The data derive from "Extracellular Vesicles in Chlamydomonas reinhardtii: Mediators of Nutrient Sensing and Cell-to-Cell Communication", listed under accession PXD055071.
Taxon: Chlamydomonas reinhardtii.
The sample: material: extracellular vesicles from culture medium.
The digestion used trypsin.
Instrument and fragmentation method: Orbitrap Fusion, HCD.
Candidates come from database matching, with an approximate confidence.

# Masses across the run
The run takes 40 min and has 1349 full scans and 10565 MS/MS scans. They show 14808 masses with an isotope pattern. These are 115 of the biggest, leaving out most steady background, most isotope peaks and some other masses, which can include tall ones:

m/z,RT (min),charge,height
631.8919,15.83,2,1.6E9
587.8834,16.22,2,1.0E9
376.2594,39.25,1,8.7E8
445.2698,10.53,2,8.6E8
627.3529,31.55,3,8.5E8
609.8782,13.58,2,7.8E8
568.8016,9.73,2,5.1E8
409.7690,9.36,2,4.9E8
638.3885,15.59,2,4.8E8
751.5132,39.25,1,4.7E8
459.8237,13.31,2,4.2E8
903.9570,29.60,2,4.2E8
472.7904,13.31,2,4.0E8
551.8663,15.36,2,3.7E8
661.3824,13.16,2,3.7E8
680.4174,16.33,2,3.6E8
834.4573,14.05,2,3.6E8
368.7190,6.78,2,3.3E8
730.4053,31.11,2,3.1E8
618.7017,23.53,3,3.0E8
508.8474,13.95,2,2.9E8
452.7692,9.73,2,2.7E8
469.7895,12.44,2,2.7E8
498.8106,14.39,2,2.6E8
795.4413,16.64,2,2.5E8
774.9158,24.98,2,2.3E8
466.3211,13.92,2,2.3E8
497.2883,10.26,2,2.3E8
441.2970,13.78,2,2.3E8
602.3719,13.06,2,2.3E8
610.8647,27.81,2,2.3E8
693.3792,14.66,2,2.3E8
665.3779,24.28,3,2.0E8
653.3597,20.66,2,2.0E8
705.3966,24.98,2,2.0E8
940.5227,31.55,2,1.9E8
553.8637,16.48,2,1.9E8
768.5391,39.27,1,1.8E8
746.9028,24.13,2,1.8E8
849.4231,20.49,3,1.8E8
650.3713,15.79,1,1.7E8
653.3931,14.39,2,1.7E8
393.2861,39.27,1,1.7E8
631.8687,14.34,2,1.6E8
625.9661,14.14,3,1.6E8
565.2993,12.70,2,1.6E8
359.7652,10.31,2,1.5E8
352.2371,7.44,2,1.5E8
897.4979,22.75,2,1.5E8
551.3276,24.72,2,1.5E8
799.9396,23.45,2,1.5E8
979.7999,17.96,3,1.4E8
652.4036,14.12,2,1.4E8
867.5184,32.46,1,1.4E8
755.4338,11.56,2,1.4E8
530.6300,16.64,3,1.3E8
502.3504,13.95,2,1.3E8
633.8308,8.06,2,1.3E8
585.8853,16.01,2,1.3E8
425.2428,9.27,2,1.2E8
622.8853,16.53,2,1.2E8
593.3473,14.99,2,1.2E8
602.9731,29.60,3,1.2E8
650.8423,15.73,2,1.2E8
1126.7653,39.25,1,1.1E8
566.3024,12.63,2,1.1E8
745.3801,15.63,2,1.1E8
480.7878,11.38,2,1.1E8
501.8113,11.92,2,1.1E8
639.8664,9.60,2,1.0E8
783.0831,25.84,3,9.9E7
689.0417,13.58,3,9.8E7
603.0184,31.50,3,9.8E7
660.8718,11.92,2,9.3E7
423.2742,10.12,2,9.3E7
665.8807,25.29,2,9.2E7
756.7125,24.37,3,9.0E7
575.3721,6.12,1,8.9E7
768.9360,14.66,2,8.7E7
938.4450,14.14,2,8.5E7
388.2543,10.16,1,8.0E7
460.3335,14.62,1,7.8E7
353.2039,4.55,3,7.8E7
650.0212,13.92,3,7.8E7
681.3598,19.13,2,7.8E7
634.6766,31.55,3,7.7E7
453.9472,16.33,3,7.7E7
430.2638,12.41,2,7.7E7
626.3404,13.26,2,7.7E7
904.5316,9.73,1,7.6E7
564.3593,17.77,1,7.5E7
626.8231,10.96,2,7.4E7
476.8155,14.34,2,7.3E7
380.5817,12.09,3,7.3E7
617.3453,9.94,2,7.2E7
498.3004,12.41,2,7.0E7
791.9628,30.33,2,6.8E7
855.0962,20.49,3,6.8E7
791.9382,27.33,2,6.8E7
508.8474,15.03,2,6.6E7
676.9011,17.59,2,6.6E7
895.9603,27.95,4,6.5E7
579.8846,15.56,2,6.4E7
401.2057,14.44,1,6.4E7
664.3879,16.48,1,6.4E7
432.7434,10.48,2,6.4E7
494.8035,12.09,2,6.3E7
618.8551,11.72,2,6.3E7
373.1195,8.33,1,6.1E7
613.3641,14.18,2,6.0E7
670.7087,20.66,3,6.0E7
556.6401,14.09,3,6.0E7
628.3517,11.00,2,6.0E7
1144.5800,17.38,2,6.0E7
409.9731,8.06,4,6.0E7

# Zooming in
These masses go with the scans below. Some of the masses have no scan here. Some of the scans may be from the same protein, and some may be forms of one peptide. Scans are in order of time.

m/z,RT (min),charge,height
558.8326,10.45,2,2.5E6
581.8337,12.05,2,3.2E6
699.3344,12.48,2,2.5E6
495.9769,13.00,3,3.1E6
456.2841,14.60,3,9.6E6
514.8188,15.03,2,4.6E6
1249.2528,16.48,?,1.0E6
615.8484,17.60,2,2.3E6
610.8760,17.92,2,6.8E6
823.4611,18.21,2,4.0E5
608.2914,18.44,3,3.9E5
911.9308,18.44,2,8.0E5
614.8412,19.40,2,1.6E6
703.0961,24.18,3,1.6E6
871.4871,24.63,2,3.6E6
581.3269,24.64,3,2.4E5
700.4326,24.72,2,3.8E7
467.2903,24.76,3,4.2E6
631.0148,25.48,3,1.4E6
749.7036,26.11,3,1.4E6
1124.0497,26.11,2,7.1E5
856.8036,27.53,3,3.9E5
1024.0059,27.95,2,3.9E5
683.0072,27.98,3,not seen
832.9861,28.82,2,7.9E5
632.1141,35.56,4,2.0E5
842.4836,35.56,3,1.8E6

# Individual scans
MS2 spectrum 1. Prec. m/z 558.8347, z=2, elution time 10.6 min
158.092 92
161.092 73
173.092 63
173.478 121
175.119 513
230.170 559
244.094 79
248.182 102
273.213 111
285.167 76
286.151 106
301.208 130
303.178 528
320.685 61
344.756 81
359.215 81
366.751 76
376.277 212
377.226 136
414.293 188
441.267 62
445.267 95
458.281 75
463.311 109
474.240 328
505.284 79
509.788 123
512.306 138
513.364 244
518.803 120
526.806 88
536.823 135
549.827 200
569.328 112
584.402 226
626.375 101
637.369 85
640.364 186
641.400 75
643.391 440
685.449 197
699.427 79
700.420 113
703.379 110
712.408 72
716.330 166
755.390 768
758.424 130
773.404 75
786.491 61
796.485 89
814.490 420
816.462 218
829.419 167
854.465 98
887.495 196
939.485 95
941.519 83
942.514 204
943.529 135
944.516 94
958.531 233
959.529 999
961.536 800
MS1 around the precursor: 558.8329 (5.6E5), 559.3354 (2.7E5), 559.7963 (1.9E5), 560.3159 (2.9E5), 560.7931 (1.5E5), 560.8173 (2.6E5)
Interpretation: (+229.16)-ALVATEQR - firm, 99%
Ions assigned:
| m/z | ion |
|---|---|
| 158.09 | y1-NH3 |
| 175.12 | y1 |
| 230.17 | whole tag |
| 273.21 | a1 |
| 285.17 | y2-H2O |
| 286.15 | y2-NH3 |
| 301.21 | b1 |
| 303.18 | y2 |
| 414.29 | b2 |
| 513.36 | b3 |
| 549.83 | parent-H2O(2+) |
| 584.40 | b4 |
| 685.45 | b5 |
| 703.38 | y6 |
| 786.49 | a6 |
| 796.49 | b6-H2O |
| 814.49 | b6 |
| 816.46 | y7 |

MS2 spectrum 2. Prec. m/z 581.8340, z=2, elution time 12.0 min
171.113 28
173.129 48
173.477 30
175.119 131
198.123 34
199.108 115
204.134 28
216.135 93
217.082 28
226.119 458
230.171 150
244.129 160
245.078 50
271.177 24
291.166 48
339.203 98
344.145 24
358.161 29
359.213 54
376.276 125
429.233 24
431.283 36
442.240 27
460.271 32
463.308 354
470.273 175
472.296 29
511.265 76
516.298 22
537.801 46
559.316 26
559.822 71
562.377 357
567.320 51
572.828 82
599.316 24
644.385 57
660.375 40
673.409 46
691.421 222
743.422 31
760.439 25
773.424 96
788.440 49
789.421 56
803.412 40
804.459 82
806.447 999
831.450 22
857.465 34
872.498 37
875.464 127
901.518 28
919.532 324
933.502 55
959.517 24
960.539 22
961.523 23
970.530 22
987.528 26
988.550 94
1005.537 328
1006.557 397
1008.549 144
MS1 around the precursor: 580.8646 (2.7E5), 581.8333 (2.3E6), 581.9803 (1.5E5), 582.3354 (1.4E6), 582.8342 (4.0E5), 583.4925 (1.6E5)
Interpretation: (+229.16)-ELTSNTLR - good, 90%
Ions assigned:
| m/z | ion |
|---|---|
| 175.12 | y1 |
| 230.17 | whole tag |
| 271.18 | y2-NH3 |
| 359.21 | b1 |
| 472.30 | b2 |
| 572.83 | parent-H2O(2+) |
| 660.38 | b4 |
| 804.46 | y7 |
| 857.47 | b6-H2O |
| 875.46 | b6 |
| 970.53 | b7-H2O |
| 988.55 | b7 |

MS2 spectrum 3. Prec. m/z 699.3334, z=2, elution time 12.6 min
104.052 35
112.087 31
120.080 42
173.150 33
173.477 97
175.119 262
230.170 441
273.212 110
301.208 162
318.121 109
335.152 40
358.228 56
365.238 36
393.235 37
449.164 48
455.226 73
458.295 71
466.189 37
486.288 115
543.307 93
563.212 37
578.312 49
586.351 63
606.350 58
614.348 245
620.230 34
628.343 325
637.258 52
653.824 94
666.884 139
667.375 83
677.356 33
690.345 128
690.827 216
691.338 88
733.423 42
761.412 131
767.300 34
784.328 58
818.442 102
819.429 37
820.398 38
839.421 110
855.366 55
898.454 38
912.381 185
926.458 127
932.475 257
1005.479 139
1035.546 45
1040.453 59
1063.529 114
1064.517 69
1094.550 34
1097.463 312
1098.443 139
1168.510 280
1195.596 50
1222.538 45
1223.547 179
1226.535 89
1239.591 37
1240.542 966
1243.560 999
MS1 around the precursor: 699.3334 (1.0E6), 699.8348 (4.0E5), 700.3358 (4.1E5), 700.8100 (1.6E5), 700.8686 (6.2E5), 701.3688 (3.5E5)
Interpretation: (+229.16)-AGQGAFGNMC(+57.02)R - firm, 99%
Ions assigned:
| m/z | ion |
|---|---|
| 104.05 | immonium M |
| 112.09 | immonium R-NH3 |
| 120.08 | immonium F |
| 175.12 | y1 |
| 230.17 | whole tag |
| 273.21 | a1 |
| 301.21 | b1 |
| 318.12 | y2-NH3 |
| 335.15 | y2 |
| 358.23 | b2 |
| 449.16 | y3-NH3 |
| 458.30 | a3 |
| 466.19 | y3 |
| 486.29 | b3 |
| 543.31 | b4 |
| 563.21 | y4-NH3 |
| 586.35 | a5 |
| 614.35 | b5 |
| 620.23 | y5-NH3 |
| 637.26 | y5 |
| 690.83 | parent-NH3(2+) |
| 733.42 | a6 |
| 761.41 | b6 |
| 767.30 | y6-NH3 |
| 784.33 | y6 |
| 818.44 | b7 |
| 855.37 | y7 |
| 912.38 | y8 |
| 932.48 | b8 |
| 1040.45 | y9 |
| 1063.53 | b9 |
| 1097.46 | y10 |
| 1223.55 | b10 |

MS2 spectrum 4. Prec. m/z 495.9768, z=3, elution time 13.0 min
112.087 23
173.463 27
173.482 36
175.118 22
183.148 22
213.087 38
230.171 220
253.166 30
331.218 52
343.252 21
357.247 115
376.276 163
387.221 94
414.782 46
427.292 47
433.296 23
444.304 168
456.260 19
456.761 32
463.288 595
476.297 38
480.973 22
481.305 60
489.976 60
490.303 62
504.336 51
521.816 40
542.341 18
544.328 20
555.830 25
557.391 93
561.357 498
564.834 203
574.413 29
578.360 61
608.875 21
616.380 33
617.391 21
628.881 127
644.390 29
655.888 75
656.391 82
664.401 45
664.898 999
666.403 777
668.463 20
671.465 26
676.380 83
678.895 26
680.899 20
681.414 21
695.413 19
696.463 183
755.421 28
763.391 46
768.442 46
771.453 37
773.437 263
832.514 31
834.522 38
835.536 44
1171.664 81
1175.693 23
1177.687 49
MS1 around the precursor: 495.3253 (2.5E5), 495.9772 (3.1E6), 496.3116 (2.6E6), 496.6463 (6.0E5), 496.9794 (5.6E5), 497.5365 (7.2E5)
Interpretation: (+229.16)-TLIRPDGQK(+229.16) - firm, 99%
Ions assigned:
| m/z | ion |
|---|---|
| 112.09 | immonium R-NH3 |
| 213.09 | PD internal |
| 230.17 | whole tag |
| 331.22 | b1 |
| 357.25 | b4(2+) |
| 376.28 | y1 |
| 387.22 | y5(2+) |
| 444.30 | b2 |
| 456.76 | y6-NH3(2+) |
| 463.29 | b6(2+) |
| 489.98 | parent-H2O(3+) |
| 490.30 | parent-NH3(3+) |
| 504.34 | y2 |
| 521.82 | y7(2+) |
| 544.33 | y3-NH3 |
| 555.83 | b8(2+) |
| 557.39 | b3 |
| 561.36 | y3 |
| 578.36 | y8(2+) |
| 676.38 | y4 |
| 696.46 | b4-NH3 |
| 755.42 | y5-H2O |
| 773.44 | y5 |

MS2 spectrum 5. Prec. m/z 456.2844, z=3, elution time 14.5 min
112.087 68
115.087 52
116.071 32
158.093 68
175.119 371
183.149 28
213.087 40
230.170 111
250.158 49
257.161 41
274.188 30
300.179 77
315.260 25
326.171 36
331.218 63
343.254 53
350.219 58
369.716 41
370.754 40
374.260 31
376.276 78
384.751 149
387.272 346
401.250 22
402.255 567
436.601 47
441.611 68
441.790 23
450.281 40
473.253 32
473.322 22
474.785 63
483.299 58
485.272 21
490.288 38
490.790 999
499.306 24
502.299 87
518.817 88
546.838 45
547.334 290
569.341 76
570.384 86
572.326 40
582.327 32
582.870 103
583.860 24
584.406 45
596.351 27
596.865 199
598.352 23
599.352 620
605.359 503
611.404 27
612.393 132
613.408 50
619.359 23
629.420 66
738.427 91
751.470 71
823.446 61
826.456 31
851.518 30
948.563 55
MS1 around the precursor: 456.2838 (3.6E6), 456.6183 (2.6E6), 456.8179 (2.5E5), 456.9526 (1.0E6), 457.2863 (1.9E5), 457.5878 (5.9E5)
Interpretation: (+229.16)-TAPIRPDIVR - firm, 99%
Ions assigned:
| m/z | ion |
|---|---|
| 112.09 | immonium R-NH3 |
| 158.09 | y1-NH3 |
| 175.12 | y1 |
| 213.09 | PD internal |
| 230.17 | whole tag |
| 257.16 | y2-NH3 |
| 274.19 | y2 |
| 300.18 | y5(2+) |
| 326.17 | PDI internal |
| 331.22 | b1 |
| 369.72 | y6-NH3(2+) |
| 374.26 | a2 |
| 384.75 | b5(2+) |
| 387.27 | y3 |
| 402.26 | b2 |
| 450.28 | parent-H2O(3+) |
| 474.79 | y8-NH3(2+) |
| 483.30 | y8(2+) |
| 485.27 | y4-NH3 |
| 490.79 | b7(2+) |
| 499.31 | b3 |
| 502.30 | y4 |
| 518.82 | y9(2+) |
| 547.33 | b8(2+) |
| 582.33 | y5-NH3 |
| 596.87 | b9(2+) |
| 599.35 | y5 |
| 612.39 | b4 |
| 738.43 | y6-NH3 |
| 751.47 | b5-NH3 |
| 851.52 | y7-NH3 |
| 948.56 | y8-NH3 |

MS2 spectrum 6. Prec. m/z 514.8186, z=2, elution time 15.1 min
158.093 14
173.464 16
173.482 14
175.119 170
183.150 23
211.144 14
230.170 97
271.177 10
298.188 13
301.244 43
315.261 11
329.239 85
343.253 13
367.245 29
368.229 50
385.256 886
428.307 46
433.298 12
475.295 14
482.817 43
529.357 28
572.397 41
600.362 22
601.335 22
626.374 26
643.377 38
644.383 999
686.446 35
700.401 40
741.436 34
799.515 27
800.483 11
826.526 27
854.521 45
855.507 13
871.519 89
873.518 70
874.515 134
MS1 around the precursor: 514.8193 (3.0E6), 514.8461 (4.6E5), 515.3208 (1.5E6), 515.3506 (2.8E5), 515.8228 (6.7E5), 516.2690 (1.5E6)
Interpretation: (+229.16)-VVTDPIR - firm, 98%
Ions assigned:
| m/z | ion |
|---|---|
| 158.09 | y1-NH3 |
| 175.12 | y1 |
| 183.15 | PI-CO internal |
| 211.14 | PI internal |
| 230.17 | whole tag |
| 271.18 | y2-NH3 |
| 301.24 | a1 |
| 329.24 | b1 |
| 367.25 | y3-H2O |
| 368.23 | y3-NH3 |
| 385.26 | y3 |
| 428.31 | b2 |
| 529.36 | b3 |
| 601.34 | y5 |
| 626.37 | b4-H2O |
| 644.38 | b4 |
| 700.40 | y6 |
| 741.44 | b5 |
| 826.53 | a6 |
| 854.52 | b6 |

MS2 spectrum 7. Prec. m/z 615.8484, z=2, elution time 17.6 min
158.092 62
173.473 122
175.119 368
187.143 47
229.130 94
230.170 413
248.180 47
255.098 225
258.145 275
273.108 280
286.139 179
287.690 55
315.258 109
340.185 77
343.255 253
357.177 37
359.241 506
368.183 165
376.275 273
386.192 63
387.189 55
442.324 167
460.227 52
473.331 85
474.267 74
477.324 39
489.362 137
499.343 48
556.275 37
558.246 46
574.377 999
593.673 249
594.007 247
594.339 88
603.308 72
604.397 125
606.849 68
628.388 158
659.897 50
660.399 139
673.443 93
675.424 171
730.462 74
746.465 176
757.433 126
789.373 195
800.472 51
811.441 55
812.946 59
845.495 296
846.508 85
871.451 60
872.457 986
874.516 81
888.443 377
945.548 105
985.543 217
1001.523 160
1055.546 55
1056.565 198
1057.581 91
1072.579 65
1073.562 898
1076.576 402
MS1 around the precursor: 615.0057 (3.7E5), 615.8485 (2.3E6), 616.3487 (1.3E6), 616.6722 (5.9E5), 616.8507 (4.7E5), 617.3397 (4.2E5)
Interpretation: (+229.16)-LVGEEDLAR - firm, 99%
Ions assigned:
| m/z | ion |
|---|---|
| 158.09 | y1-NH3 |
| 175.12 | y1 |
| 229.13 | y2-NH3 |
| 230.17 | whole tag |
| 286.14 | VGE internal |
| 315.26 | a1 |
| 343.26 | b1 |
| 359.24 | y3 |
| 442.32 | b2 |
| 474.27 | y4 |
| 499.34 | b3 |
| 603.31 | y5 |
| 606.85 | parent-H2O(2+) |
| 628.39 | b4 |
| 757.43 | b5 |
| 789.37 | y7 |
| 872.46 | b6 |
| 888.44 | y8 |
| 985.54 | b7 |

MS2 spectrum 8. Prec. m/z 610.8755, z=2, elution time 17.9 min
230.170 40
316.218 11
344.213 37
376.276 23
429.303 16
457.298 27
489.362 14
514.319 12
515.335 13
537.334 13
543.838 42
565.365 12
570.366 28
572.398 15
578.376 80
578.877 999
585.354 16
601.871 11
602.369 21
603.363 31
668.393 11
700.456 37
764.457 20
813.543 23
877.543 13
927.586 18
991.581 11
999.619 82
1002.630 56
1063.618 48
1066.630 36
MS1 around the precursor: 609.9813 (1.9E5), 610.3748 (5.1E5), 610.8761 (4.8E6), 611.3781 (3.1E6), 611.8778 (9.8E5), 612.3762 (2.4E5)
Interpretation: (+229.16)-NLGAM(+15.99)LK(+229.16) - good, 90%
Ions assigned:
| m/z | ion |
|---|---|
| 230.17 | whole tag |
| 316.22 | a1 |
| 344.21 | b1 |
| 376.28 | y1 |
| 429.30 | a2 |
| 457.30 | b2 |
| 489.36 | y2 |
| 514.32 | b3 |
| 572.40 | y3-CH4SO |
| 578.88 | parent-CH4SO(2+) |
| 585.35 | b4 |
| 601.87 | parent-H2O(2+) |
| 602.37 | parent-NH3(2+) |
| 668.39 | b5-CH4SO |
| 700.46 | y5-CH4SO |
| 764.46 | y5 |
| 813.54 | y6-CH4SO |
| 877.54 | y6 |

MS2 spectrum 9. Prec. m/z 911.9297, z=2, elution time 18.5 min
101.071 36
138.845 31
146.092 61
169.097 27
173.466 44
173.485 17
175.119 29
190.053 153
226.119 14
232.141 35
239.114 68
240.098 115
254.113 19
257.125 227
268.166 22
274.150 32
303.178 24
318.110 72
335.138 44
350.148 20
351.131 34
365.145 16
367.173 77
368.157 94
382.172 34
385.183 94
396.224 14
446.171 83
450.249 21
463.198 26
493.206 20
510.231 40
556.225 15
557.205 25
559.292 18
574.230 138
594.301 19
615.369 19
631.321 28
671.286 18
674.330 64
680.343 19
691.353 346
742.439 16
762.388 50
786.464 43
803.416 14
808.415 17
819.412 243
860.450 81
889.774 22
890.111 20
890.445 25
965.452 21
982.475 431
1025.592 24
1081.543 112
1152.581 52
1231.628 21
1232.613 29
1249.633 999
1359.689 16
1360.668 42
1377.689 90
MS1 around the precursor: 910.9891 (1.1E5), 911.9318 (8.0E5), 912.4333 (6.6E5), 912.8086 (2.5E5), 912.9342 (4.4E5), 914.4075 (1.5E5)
Interpretation: (+42.01)-M(+15.99)QQQPAVYGAPGSFAGR - firm, 99%
Ions assigned:
| m/z | ion |
|---|---|
| 101.07 | immonium Q |
| 169.10 | PA internal |
| 175.12 | y1 |
| 190.05 | b1 |
| 226.12 | QP internal |
| 232.14 | y2 |
| 254.11 | b2-CH4SO |
| 257.13 | QQ internal |
| 268.17 | PAV internal |
| 303.18 | y3 |
| 318.11 | b2 |
| 382.17 | b3-CH4SO |
| 385.18 | QQQ internal |
| 396.22 | QPAV internal |
| 446.17 | b3 |
| 450.25 | y4 |
| 510.23 | b4-CH4SO |
| 557.21 | b4-NH3 |
| 574.23 | b4 |
| 594.30 | y6 |
| 671.29 | b5 |
| 674.33 | y7-NH3 |
| 680.34 | y14-H2O(2+) |
| 691.35 | y7 |
| 762.39 | y8 |
| 819.41 | y9 |
| 965.45 | y10-NH3 |
| 982.48 | y10 |
| 1081.54 | y11 |
| 1152.58 | y12 |
| 1231.63 | y13-H2O |
| 1232.61 | y13-NH3 |
| 1249.63 | y13 |
| 1359.69 | y14-H2O |
| 1360.67 | y14-NH3 |
| 1377.69 | y14 |

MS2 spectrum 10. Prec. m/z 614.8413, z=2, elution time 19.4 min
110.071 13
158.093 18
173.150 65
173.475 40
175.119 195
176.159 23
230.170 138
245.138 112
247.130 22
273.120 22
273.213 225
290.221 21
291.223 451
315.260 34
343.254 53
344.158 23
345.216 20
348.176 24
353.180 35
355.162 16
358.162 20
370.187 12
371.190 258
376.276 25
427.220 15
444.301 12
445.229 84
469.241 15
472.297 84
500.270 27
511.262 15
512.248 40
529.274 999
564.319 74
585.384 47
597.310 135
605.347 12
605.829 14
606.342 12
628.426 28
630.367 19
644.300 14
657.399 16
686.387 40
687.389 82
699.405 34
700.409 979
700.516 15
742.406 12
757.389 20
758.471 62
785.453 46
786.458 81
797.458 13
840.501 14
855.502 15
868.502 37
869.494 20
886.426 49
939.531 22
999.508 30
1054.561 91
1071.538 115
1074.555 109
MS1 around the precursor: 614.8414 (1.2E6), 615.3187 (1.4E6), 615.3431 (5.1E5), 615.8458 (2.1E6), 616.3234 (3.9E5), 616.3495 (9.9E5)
Interpretation: (+229.16)-LELDPAADR - firm, 99%
Ions assigned:
| m/z | ion |
|---|---|
| 158.09 | y1-NH3 |
| 175.12 | y1 |
| 230.17 | whole tag |
| 273.12 | y2-NH3 |
| 315.26 | a1 |
| 343.25 | b1 |
| 344.16 | y3-NH3 |
| 355.16 | DPAA internal |
| 358.16 | ELD internal |
| 370.19 | y7-H2O(2+) |
| 444.30 | a2 |
| 472.30 | b2 |
| 511.26 | y5-H2O |
| 512.25 | y5-NH3 |
| 529.27 | y5 |
| 585.38 | b3 |
| 644.30 | y6 |
| 700.41 | b4 |
| 757.39 | y7 |
| 797.46 | b5 |
| 840.50 | a6 |
| 868.50 | b6 |
| 886.43 | y8 |
| 939.53 | b7 |
| 1054.56 | b8 |

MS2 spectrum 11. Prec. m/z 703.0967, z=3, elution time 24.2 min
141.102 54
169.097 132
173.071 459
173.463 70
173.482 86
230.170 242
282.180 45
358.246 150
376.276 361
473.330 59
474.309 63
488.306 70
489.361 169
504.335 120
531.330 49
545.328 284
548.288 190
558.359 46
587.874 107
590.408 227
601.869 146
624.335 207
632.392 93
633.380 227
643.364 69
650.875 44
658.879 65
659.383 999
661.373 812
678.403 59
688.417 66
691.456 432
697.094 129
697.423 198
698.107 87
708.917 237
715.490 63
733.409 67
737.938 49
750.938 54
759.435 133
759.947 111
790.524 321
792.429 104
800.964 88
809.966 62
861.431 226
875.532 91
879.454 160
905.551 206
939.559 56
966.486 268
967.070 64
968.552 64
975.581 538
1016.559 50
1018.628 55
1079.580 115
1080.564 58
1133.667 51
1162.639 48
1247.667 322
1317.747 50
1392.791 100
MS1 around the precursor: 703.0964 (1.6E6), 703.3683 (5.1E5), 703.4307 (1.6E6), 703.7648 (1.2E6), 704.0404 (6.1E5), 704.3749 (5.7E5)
Interpretation: (+229.16)-QK(+229.16)PYNLDVTTLK(+229.16) - firm, 99%
Ions assigned:
| m/z | ion |
|---|---|
| 230.17 | whole tag |
| 358.25 | b2(2+) |
| 376.28 | y1 |
| 488.31 | b4(2+) |
| 489.36 | y2 |
| 545.33 | b5(2+) |
| 590.41 | y3 |
| 601.87 | b6(2+) |
| 650.88 | b7-NH3(2+) |
| 659.38 | b7(2+) |
| 691.46 | y4 |
| 697.09 | parent-H2O(3+) |
| 697.42 | parent-NH3(3+) |
| 708.92 | b8(2+) |
| 715.49 | b2 |
| 759.44 | b9(2+) |
| 790.52 | y5 |
| 800.96 | b10-H2O(2+) |
| 809.97 | b10(2+) |
| 875.53 | y11(2+) |
| 905.55 | y6 |
| 1018.63 | y7 |
| 1317.75 | b7 |
| 1392.79 | y10 |

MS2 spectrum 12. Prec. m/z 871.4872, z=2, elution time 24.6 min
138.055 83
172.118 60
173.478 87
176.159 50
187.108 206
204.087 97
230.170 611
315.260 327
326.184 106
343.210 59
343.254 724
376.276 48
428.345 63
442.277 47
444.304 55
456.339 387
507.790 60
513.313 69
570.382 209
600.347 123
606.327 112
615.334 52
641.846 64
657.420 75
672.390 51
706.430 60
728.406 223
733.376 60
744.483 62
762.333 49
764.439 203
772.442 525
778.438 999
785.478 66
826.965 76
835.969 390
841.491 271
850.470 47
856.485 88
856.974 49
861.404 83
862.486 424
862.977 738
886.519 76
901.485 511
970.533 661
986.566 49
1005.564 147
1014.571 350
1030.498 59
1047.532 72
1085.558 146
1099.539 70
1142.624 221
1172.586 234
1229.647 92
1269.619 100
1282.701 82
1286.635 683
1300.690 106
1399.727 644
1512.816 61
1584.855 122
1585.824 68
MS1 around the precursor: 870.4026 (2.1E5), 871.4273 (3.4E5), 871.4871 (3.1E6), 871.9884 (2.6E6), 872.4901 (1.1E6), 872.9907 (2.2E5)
Interpretation: (+229.16)-LINSDEIQSAVRPA - firm, 99%
Ions assigned:
| m/z | ion |
|---|---|
| 187.11 | y2 |
| 230.17 | whole tag |
| 315.26 | a1 |
| 326.18 | y3-NH3 |
| 343.21 | y3 |
| 343.25 | b1 |
| 428.35 | a2 |
| 442.28 | y4 |
| 456.34 | b2 |
| 513.31 | y5 |
| 570.38 | b3 |
| 600.35 | y6 |
| 657.42 | b4 |
| 728.41 | y7 |
| 772.44 | b5 |
| 778.44 | b12(2+) |
| 826.97 | b13(2+) |
| 841.49 | y8 |
| 862.49 | parent-H2O(2+) |
| 862.98 | parent-NH3(2+) |
| 901.49 | b6 |
| 970.53 | y9 |
| 1014.57 | b7 |
| 1085.56 | y10 |
| 1142.62 | b8 |
| 1172.59 | y11 |
| 1229.65 | b9 |
| 1269.62 | y12-NH3 |
| 1282.70 | b10-H2O |
| 1286.64 | y12 |
| 1300.69 | b10 |
| 1399.73 | y13 |

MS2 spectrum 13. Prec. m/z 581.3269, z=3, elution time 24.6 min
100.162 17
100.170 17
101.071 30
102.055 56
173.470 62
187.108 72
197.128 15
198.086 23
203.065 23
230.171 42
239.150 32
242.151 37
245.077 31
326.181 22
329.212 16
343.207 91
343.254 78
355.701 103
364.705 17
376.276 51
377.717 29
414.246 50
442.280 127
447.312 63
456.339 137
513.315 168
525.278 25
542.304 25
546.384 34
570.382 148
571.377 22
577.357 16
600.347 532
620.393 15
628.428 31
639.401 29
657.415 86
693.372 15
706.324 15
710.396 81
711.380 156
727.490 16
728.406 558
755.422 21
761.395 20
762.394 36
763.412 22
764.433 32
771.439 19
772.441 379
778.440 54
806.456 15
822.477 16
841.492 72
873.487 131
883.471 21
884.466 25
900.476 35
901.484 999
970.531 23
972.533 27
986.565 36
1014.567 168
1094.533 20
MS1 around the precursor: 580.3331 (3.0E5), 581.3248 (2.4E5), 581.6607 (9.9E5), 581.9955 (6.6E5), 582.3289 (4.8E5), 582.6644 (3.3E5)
The same neutral mass as scan 12, at another charge and at about the same time. Shared peaks include that scan's y2, y3, y4, y5, y6, y7, y8 and y9.
Interpretation: (+229.16)-LINSDEIQSAVRPA - firm, 99%
Ions assigned:
| m/z | ion |
|---|---|
| 101.07 | immonium Q |
| 102.06 | immonium E |
| 187.11 | y2 |
| 203.07 | SD internal |
| 230.17 | whole tag |
| 242.15 | IQ internal |
| 245.08 | DE internal |
| 326.18 | y3-NH3 |
| 343.21 | y3 |
| 343.25 | b1 |
| 355.70 | y7-H2O(2+) |
| 364.71 | y7(2+) |
| 414.25 | SAVR internal |
| 442.28 | y4 |
| 456.34 | b2 |
| 513.32 | y5 |
| 570.38 | b3 |
| 600.35 | y6 |
| 639.40 | b4-H2O |
| 657.42 | b4 |
| 710.40 | y7-H2O |
| 711.38 | y7-NH3 |
| 728.41 | y7 |
| 755.42 | b5-NH3 |
| 772.44 | b5 |
| 778.44 | b12(2+) |
| 841.49 | y8 |
| 873.49 | a6 |
| 883.47 | b6-H2O |
| 884.47 | b6-NH3 |
| 901.48 | b6 |
| 970.53 | y9 |
| 1014.57 | b7 |

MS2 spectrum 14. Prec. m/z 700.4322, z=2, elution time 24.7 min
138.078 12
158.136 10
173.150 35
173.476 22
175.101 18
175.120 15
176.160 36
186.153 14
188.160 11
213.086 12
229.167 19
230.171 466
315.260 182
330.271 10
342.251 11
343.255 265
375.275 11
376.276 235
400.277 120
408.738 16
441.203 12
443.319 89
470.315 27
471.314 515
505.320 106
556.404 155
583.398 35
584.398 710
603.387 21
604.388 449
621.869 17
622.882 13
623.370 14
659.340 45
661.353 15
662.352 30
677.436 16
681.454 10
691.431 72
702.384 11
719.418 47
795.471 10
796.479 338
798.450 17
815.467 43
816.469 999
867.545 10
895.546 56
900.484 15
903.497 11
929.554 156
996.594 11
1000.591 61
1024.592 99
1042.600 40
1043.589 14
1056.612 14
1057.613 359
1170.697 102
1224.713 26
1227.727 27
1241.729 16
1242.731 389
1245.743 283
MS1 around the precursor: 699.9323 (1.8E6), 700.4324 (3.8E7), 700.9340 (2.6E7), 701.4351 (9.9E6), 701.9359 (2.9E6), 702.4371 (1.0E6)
Interpretation: (+229.16)-IGALPDVEK(+229.16) - firm, 99%
Ions assigned:
| m/z | ion |
|---|---|
| 213.09 | PD internal |
| 230.17 | whole tag |
| 315.26 | a1 |
| 343.26 | b1 |
| 376.28 | y1 |
| 400.28 | b2 |
| 408.74 | y5(2+) |
| 441.20 | PDVE internal |
| 443.32 | a3 |
| 471.31 | b3 |
| 505.32 | y2 |
| 556.40 | a4 |
| 584.40 | b4 |
| 604.39 | y3 |
| 681.45 | b5 |
| 691.43 | parent-H2O(2+) |
| 702.38 | y4-NH3 |
| 719.42 | y4 |
| 796.48 | b6 |
| 816.47 | y5 |
| 895.55 | b7 |
| 929.55 | y6 |
| 996.59 | a8 |
| 1000.59 | y7 |
| 1024.59 | b8 |
| 1057.61 | y8 |

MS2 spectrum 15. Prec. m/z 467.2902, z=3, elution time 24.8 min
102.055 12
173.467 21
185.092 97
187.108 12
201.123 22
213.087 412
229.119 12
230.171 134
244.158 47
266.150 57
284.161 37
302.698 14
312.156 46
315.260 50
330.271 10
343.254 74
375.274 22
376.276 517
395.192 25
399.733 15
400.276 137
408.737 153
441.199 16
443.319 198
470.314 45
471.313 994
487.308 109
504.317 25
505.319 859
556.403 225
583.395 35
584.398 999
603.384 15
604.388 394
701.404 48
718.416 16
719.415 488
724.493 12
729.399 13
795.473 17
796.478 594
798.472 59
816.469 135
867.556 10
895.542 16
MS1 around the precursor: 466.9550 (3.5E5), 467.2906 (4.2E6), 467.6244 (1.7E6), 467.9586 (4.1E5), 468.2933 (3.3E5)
Same neutral mass as scan 14, at another charge and at about the same time. The peaks in common include that scan's b6, b7, y1, y2, y3, y4, y5 and y5(2+).
Interpretation: (+229.16)-IGALPDVEK(+229.16) - firm, 99%
Ions assigned:
| m/z | ion |
|---|---|
| 102.06 | immonium E |
| 185.09 | PD-CO internal |
| 201.12 | VE-CO internal |
| 213.09 | PD internal |
| 229.12 | VE internal |
| 230.17 | whole tag |
| 244.16 | y2-H2O(2+) |
| 302.70 | y3(2+) |
| 312.16 | PDV internal |
| 315.26 | a1 |
| 343.25 | b1 |
| 376.28 | y1 |
| 399.73 | y5-H2O(2+) |
| 400.28 | b2 |
| 408.74 | y5(2+) |
| 441.20 | PDVE internal |
| 443.32 | a3 |
| 471.31 | b3 |
| 487.31 | y2-H2O |
| 505.32 | y2 |
| 556.40 | a4 |
| 584.40 | b4 |
| 604.39 | y3 |
| 701.40 | y4-H2O |
| 719.42 | y4 |
| 796.48 | b6 |
| 816.47 | y5 |
| 867.56 | a7 |
| 895.54 | b7 |

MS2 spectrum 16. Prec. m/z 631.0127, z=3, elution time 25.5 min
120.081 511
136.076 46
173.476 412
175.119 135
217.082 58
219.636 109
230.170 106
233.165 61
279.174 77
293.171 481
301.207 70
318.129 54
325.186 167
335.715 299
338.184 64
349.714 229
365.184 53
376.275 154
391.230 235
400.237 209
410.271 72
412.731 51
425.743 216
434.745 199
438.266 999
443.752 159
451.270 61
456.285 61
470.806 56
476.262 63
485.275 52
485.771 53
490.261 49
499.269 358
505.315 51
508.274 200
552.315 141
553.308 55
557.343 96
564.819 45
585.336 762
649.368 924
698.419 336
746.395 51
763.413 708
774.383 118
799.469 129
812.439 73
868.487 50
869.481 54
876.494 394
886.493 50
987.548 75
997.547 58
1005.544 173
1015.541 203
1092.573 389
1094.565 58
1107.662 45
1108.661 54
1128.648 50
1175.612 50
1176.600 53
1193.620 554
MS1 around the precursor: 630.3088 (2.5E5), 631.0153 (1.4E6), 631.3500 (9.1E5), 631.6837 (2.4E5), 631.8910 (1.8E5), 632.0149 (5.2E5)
Interpretation: (+229.16)-AHFITSELNPTLYR - firm, 99%
Ions assigned:
| m/z | ion |
|---|---|
| 120.08 | immonium F |
| 136.08 | immonium Y |
| 175.12 | y1 |
| 217.08 | SE internal |
| 219.64 | b2(2+) |
| 230.17 | whole tag |
| 293.17 | b3(2+) |
| 301.21 | b1 |
| 318.13 | TSE internal |
| 325.19 | y5(2+) |
| 338.18 | y2 |
| 349.71 | b4(2+) |
| 391.23 | b5-H2O(2+) |
| 400.24 | b5(2+) |
| 410.27 | a2 |
| 434.75 | b6-H2O(2+) |
| 438.27 | b2 |
| 443.75 | b6(2+) |
| 451.27 | y3 |
| 499.27 | b7-H2O(2+) |
| 508.27 | b7(2+) |
| 552.32 | y4 |
| 557.34 | a3 |
| 564.82 | b8(2+) |
| 585.34 | b3 |
| 649.37 | y5 |
| 698.42 | b4 |
| 763.41 | y6 |
| 799.47 | b5 |
| 868.49 | b6-H2O |
| 876.49 | y7 |
| 886.49 | b6 |
| 987.55 | a7 |
| 1005.54 | y8 |
| 1015.54 | b7 |
| 1092.57 | y9 |
| 1175.61 | y10-H2O |
| 1176.60 | y10-NH3 |
| 1193.62 | y10 |

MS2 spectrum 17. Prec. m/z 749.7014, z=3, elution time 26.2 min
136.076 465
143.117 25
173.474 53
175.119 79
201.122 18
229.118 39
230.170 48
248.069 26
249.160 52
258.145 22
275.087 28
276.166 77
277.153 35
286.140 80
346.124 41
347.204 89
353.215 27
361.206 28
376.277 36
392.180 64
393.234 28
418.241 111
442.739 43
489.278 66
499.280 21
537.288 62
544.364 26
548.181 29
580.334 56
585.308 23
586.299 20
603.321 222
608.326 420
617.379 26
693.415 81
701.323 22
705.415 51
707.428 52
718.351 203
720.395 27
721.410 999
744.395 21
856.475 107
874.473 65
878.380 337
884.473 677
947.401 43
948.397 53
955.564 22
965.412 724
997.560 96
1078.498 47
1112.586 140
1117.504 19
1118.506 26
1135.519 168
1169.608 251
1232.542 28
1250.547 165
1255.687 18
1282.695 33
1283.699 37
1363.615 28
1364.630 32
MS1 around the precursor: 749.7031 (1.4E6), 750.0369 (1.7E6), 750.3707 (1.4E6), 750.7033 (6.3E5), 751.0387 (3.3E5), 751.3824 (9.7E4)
Interpretation: (+229.16)-YGSALYLDGLSC(+57.02)DNAAATR - firm, 99%
Ions assigned:
| m/z | ion |
|---|---|
| 136.08 | immonium Y |
| 175.12 | y1 |
| 201.12 | LS internal |
| 229.12 | LD internal |
| 230.17 | whole tag |
| 248.07 | SC(+57.02) internal |
| 249.16 | LY-CO internal |
| 258.15 | GLS internal |
| 276.17 | y2 |
| 277.15 | LY internal |
| 286.14 | LDG internal |
| 347.20 | y3 |
| 392.18 | YLD internal |
| 393.23 | b1 |
| 418.24 | y4 |
| 489.28 | y5 |
| 537.29 | b3 |
| 580.33 | a4 |
| 585.31 | y6-H2O |
| 586.30 | y6-NH3 |
| 603.32 | y6 |
| 608.33 | b4 |
| 693.42 | a5 |
| 701.32 | y7-NH3 |
| 718.35 | y7 |
| 721.41 | b5 |
| 856.48 | a6 |
| 878.38 | y8 |
| 884.47 | b6 |
| 947.40 | y9-H2O |
| 965.41 | y9 |
| 997.56 | b7 |
| 1078.50 | y10 |
| 1112.59 | b8 |
| 1117.50 | y11-H2O |
| 1118.51 | y11-H2O 13C |
| 1135.52 | y11 |
| 1169.61 | b9 |
| 1232.54 | y12-H2O |
| 1250.55 | y12 |
| 1282.70 | b10 |
| 1283.70 | b10 13C |

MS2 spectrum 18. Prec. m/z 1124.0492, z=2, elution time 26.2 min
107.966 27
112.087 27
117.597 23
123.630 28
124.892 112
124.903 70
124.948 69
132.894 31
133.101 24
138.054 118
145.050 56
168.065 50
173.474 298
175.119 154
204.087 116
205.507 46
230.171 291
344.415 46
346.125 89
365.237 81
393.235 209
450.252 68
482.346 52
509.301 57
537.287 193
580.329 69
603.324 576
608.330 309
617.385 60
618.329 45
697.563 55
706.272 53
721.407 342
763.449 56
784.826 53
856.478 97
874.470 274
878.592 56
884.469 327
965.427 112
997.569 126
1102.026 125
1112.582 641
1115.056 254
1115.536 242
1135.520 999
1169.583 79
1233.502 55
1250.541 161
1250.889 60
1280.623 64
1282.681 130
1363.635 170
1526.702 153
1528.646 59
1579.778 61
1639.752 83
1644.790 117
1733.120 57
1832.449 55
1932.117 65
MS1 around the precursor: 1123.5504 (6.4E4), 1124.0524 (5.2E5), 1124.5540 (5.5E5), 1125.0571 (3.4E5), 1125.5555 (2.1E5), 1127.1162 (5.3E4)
Same neutral mass as scan 17, at another charge and at about the same time. Recurring here: scan 17's b8, b9, b10, y1, y6, y9, y11 and y12.
Interpretation: (+229.16)-YGSALYLDGLSC(+57.02)DNAAATR - firm, 99%
Ions assigned:
| m/z | ion |
|---|---|
| 112.09 | immonium R-NH3 |
| 175.12 | y1 |
| 230.17 | whole tag |
| 365.24 | a1 |
| 393.24 | b1 |
| 450.25 | b2 |
| 509.30 | a3 |
| 537.29 | b3 |
| 580.33 | a4 |
| 603.32 | y6 |
| 608.33 | b4 |
| 721.41 | b5 |
| 856.48 | a6 |
| 884.47 | b6 |
| 965.43 | y9 |
| 997.57 | b7 |
| 1112.58 | b8 |
| 1115.06 | parent-H2O(2+) |
| 1115.54 | parent-NH3(2+) |
| 1135.52 | y11 |
| 1169.58 | b9 |
| 1233.50 | y12-NH3 |
| 1250.54 | y12 |
| 1282.68 | b10 |
| 1363.64 | y13 |
| 1526.70 | y14 |
| 1639.75 | y15 |
| 1644.79 | b13 |

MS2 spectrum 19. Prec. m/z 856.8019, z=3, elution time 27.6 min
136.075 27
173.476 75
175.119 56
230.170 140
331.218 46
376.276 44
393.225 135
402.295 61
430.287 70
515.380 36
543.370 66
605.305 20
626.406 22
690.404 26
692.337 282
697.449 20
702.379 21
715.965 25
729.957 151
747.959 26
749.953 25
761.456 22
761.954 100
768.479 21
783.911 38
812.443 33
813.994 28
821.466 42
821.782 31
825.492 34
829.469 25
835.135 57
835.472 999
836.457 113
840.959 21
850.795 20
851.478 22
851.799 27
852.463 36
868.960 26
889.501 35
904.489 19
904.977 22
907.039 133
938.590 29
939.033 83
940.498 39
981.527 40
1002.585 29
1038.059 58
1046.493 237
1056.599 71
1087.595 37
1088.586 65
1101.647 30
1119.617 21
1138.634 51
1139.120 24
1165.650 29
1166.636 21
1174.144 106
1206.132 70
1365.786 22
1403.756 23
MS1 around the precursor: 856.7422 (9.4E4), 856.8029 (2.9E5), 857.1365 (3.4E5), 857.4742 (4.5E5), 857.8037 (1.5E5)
Interpretation: (+229.16)-TVLM(+15.99)AAGLYK(+229.16)PAADSPDFAR - firm, 99%
Ions assigned:
| m/z | ion |
|---|---|
| 136.08 | immonium Y |
| 175.12 | y1 |
| 230.17 | whole tag |
| 331.22 | b1 |
| 393.23 | y3 |
| 402.30 | a2 |
| 430.29 | b2 |
| 515.38 | a3 |
| 543.37 | b3 |
| 605.31 | y5 |
| 626.41 | b4-CH4SO |
| 690.40 | b4 |
| 692.34 | y6 |
| 697.45 | b5-CH4SO |
| 702.38 | y11(2+) |
| 761.95 | b10(2+) |
| 768.48 | b6-CH4SO |
| 783.91 | y12(2+) |
| 835.47 | parent-CH4SO(3+) |
| 850.80 | parent-H2O(3+) |
| 868.96 | y14(2+) |
| 889.50 | b7 |
| 904.49 | y15(2+) |
| 938.59 | b8-CH4SO |
| 939.03 | b14(2+) |
| 1002.59 | b8 |
| 1046.49 | y10 |
| 1088.59 | b17(2+) |
| 1101.65 | b9-CH4SO |
| 1165.65 | b9 |
| 1403.76 | y11 |

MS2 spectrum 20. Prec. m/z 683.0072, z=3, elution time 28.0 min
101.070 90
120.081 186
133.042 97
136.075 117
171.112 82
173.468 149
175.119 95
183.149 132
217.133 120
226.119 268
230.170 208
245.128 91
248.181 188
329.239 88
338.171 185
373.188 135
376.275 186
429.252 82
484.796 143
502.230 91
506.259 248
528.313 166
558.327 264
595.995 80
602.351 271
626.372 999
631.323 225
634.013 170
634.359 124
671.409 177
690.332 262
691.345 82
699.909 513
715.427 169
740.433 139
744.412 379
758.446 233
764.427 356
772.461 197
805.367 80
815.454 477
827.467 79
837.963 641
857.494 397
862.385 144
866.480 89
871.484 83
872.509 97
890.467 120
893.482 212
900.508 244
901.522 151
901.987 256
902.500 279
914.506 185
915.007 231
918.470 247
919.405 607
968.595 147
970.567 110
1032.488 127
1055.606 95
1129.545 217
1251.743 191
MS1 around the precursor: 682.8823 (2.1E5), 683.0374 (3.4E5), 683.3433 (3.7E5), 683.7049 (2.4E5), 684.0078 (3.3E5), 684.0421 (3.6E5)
Interpretation: (+229.16)-AAWLSC(+57.02)PLGGDGGGAC(+57.02)LR - firm, 99%
Ions assigned:
| m/z | ion |
|---|---|
| 133.04 | immonium C(cam) |
| 175.12 | y1 |
| 230.17 | whole tag |
| 558.33 | b3 |
| 671.41 | b4 |
| 690.33 | y7 |
| 740.43 | b5-H2O |
| 758.45 | b5 |
| 805.37 | y8 |
| 862.39 | y9 |
| 918.47 | b6 |
| 919.41 | y10 |
| 1032.49 | y11 |
| 1129.55 | y12 |

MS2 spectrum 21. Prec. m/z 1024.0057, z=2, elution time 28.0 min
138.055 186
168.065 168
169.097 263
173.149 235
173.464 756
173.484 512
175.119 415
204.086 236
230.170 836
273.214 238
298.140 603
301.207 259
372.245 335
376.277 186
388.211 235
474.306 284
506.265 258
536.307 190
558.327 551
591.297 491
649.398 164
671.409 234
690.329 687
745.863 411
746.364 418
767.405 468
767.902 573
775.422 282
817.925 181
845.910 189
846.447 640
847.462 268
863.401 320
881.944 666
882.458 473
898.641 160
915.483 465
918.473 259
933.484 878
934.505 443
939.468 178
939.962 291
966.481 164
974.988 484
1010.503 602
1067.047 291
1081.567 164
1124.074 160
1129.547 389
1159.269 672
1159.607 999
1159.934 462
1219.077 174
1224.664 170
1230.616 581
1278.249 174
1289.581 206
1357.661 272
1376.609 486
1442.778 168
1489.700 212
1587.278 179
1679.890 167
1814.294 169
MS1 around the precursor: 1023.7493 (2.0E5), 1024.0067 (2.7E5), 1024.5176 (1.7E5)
The same neutral mass as scan 20, at another charge and at about the same time. Shared peaks include scan 20's b3, b4, b6, y1, y7 and y12.
Interpretation: (+229.16)-AAWLSC(+57.02)PLGGDGGGAC(+57.02)LR - good, 90%
Ions assigned:
| m/z | ion |
|---|---|
| 175.12 | y1 |
| 230.17 | whole tag |
| 273.21 | a1 |
| 301.21 | b1 |
| 372.25 | b2 |
| 558.33 | b3 |
| 671.41 | b4 |
| 690.33 | y7 |
| 918.47 | b6 |
| 1129.55 | y12 |
| 1289.58 | y13 |
| 1357.66 | b11 |
| 1376.61 | y14 |
| 1489.70 | y15 |

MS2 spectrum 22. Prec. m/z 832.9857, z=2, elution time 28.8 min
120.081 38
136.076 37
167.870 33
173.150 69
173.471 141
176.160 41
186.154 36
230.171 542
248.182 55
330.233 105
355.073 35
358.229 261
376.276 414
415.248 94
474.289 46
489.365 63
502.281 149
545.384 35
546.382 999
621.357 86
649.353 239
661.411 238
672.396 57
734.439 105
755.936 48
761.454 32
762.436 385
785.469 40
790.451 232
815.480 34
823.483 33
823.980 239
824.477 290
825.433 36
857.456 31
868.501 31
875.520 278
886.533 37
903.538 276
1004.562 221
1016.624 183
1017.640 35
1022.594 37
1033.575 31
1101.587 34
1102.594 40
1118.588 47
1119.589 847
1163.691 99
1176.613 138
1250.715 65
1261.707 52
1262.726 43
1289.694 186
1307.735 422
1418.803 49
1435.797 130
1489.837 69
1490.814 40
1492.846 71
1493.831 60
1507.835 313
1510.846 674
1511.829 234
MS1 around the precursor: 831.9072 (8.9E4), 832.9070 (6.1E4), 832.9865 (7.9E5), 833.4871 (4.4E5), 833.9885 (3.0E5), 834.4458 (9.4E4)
Interpretation: (+229.16)-QGSFLLEDGLK(+229.16) - firm, 99%
Ions assigned:
| m/z | ion |
|---|---|
| 120.08 | immonium F |
| 230.17 | whole tag |
| 330.23 | a1 |
| 358.23 | b1 |
| 376.28 | y1 |
| 415.25 | b2 |
| 474.29 | a3 |
| 489.37 | y2 |
| 502.28 | b3 |
| 546.38 | y3 |
| 621.36 | a4 |
| 649.35 | b4 |
| 661.41 | y4 |
| 734.44 | a5 |
| 762.44 | b5 |
| 790.45 | y5 |
| 823.98 | parent-H2O(2+) |
| 824.48 | parent-NH3(2+) |
| 875.52 | b6 |
| 903.54 | y6 |
| 1004.56 | b7 |
| 1016.62 | y7 |
| 1101.59 | b8-H2O |
| 1102.59 | b8-H2O 13C |
| 1119.59 | b8 |
| 1163.69 | y8 |
| 1176.61 | b9 |
| 1250.72 | y9 |
| 1261.71 | a10 |
| 1289.69 | b10 |
| 1307.74 | y10 |

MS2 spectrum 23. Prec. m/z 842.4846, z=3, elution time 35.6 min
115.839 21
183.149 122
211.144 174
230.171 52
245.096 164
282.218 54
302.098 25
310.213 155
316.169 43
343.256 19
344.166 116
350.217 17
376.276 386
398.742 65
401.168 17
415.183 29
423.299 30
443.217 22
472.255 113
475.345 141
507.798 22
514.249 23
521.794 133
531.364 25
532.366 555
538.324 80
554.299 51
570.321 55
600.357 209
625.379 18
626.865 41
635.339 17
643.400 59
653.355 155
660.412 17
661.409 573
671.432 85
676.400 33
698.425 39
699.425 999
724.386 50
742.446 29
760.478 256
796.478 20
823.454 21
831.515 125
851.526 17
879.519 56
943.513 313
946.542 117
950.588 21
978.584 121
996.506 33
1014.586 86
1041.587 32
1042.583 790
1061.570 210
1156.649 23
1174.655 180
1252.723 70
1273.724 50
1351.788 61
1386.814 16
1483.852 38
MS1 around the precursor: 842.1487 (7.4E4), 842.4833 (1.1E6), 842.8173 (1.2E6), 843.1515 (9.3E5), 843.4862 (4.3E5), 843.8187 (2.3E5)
Interpretation: (+229.16)-IEQVPM(+15.99)VPLVLDDAVEGVK(+229.16) - firm, 99%
Ions assigned:
| m/z | ion |
|---|---|
| 183.15 | PL-CO internal |
| 211.14 | PL internal |
| 230.17 | whole tag |
| 245.10 | PM(+15.99) internal |
| 302.10 | DDA internal |
| 310.21 | VPL internal |
| 343.26 | b1 |
| 344.17 | VPM(+15.99) internal |
| 376.28 | y1 |
| 401.17 | DDAV internal |
| 415.18 | LDDA internal |
| 423.30 | PLVL internal |
| 443.22 | VLDD internal |
| 475.35 | y2 |
| 532.37 | y3 |
| 538.32 | PLVLD internal |
| 554.30 | PM(+15.99)VPL internal |
| 600.36 | b3 |
| 643.40 | y4-H2O |
| 653.36 | PLVLDD internal |
| 661.41 | y4 |
| 671.43 | a4 |
| 699.43 | b4 |
| 760.48 | y5 |
| 796.48 | b5 |
| 831.52 | y6 |
| 879.52 | b6-CH4SO |
| 943.51 | b6 |
| 946.54 | y7 |
| 978.58 | b7-CH4SO |
| 1014.59 | a7 |
| 1042.58 | b7 |
| 1061.57 | y8 |
| 1156.65 | y9-H2O |
| 1174.66 | y9 |
| 1252.72 | b9 |
| 1273.72 | y10 |
| 1351.79 | b10 |
| 1386.81 | y11 |
| 1483.85 | y12 |

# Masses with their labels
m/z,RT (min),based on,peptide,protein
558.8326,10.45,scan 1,(+229.16)-ALVATEQR,Uncharacterized protein (A8HYN3)
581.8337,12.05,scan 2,(+229.16)-ELTSNTLR,rpoA
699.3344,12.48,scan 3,(+229.16)-AGQGAFGNMC(+57.02)R,Large ribosomal subunit protein uL4 C-terminal domain-containing protein (A8J0I0)
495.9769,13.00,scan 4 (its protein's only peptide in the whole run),(+229.16)-TLIRPDGQK(+229.16),Large ribosomal subunit protein uL23c (A8J239) (rests on one peptide)
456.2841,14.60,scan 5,(+229.16)-TAPIRPDIVR,Large ribosomal subunit protein uL4 C-terminal domain-containing protein (A8J0I0)
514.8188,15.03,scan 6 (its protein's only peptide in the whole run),(+229.16)-VVTDPIR,GLN2 (rests on one peptide)
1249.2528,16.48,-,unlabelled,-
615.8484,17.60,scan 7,(+229.16)-LVGEEDLAR,Uncharacterized protein (A8HYN3)
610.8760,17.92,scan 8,(+229.16)-NLGAM(+15.99)LK(+229.16),Large ribosomal subunit protein uL4 C-terminal domain-containing protein (A8J0I0)
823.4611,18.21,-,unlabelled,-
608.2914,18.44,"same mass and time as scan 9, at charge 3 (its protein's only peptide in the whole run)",(+42.01)-M(+15.99)QQQPAVYGAPGSFAGR,Uncharacterized protein (A0A2K3E632) (rests on one peptide)
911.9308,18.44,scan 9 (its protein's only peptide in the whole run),(+42.01)-M(+15.99)QQQPAVYGAPGSFAGR,Uncharacterized protein (A0A2K3E632) (rests on one peptide)
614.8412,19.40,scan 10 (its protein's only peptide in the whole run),(+229.16)-LELDPAADR,Vta1/callose synthase N-terminal domain-containing protein (A0A2K3DVA8) (rests on one peptide)
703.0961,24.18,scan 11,(+229.16)-QK(+229.16)PYNLDVTTLK(+229.16),rpoA
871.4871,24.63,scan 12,(+229.16)-LINSDEIQSAVRPA,Large ribosomal subunit protein uL4 C-terminal domain-containing protein (A8J0I0)
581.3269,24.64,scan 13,(+229.16)-LINSDEIQSAVRPA,Large ribosomal subunit protein uL4 C-terminal domain-containing protein (A8J0I0)
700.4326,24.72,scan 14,(+229.16)-IGALPDVEK(+229.16),Large ribosomal subunit protein uL4 C-terminal domain-containing protein (A8J0I0)
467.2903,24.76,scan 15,(+229.16)-IGALPDVEK(+229.16),Large ribosomal subunit protein uL4 C-terminal domain-containing protein (A8J0I0)
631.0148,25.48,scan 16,(+229.16)-AHFITSELNPTLYR,SRCR domain-containing protein (A0A2K3DT68)
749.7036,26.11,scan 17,(+229.16)-YGSALYLDGLSC(+57.02)DNAAATR,SRCR domain-containing protein (A0A2K3DT68)
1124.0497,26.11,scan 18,(+229.16)-YGSALYLDGLSC(+57.02)DNAAATR,SRCR domain-containing protein (A0A2K3DT68)
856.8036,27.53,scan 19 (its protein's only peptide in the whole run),(+229.16)-TVLM(+15.99)AAGLYK(+229.16)PAADSPDFAR,Uncharacterized protein (A8JDN4) (rests on one peptide)
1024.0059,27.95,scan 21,(+229.16)-AAWLSC(+57.02)PLGGDGGGAC(+57.02)LR,SRCR domain-containing protein (A0A2K3DT68)
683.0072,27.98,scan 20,(+229.16)-AAWLSC(+57.02)PLGGDGGGAC(+57.02)LR,SRCR domain-containing protein (A0A2K3DT68)
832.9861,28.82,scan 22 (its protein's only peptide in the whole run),(+229.16)-QGSFLLEDGLK(+229.16),DJ-1/PfpI domain-containing protein (A0A2K3D9Q4) (rests on one peptide)
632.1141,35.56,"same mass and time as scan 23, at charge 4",(+229.16)-IEQVPM(+15.99)VPLVLDDAVEGVK(+229.16),Large ribosomal subunit protein uL4 C-terminal domain-containing protein (A8J0I0)
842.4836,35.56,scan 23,(+229.16)-IEQVPM(+15.99)VPLVLDDAVEGVK(+229.16),Large ribosomal subunit protein uL4 C-terminal domain-containing protein (A8J0I0)

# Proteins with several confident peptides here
- Scans 1 and 7: 2 peptides of Uncharacterized protein (CHLRE_06g251400v5, A8HYN3). These scans cover residues 492-499 and 552-560 of its 617 residues.
- Scans 2 and 11: 2 peptides of DNA-directed RNA polymerase subunit alpha (rpoA, Q8HUH2). These scans cover residues 177-188 and 504-511 of its 550 residues.
- Scans 3, 5, 8, 12, 13, 14, 15 and 23: 6 peptides of Large ribosomal subunit protein uL4 C-terminal domain-containing protein (CHLRE_09g397697v5, A8J0I0). These scans cover residues 29-38, 87-97, 144-162, 174-182, 292-305 and 322-328 of its 410 residues.
- Scans 16, 17, 18, 20 and 21: 3 peptides of SRCR domain-containing protein (CHLRE_05g240700v5, A0A2K3DT68). These scans cover residues 593-610, 809-822 and 1250-1268 of its 1803 residues.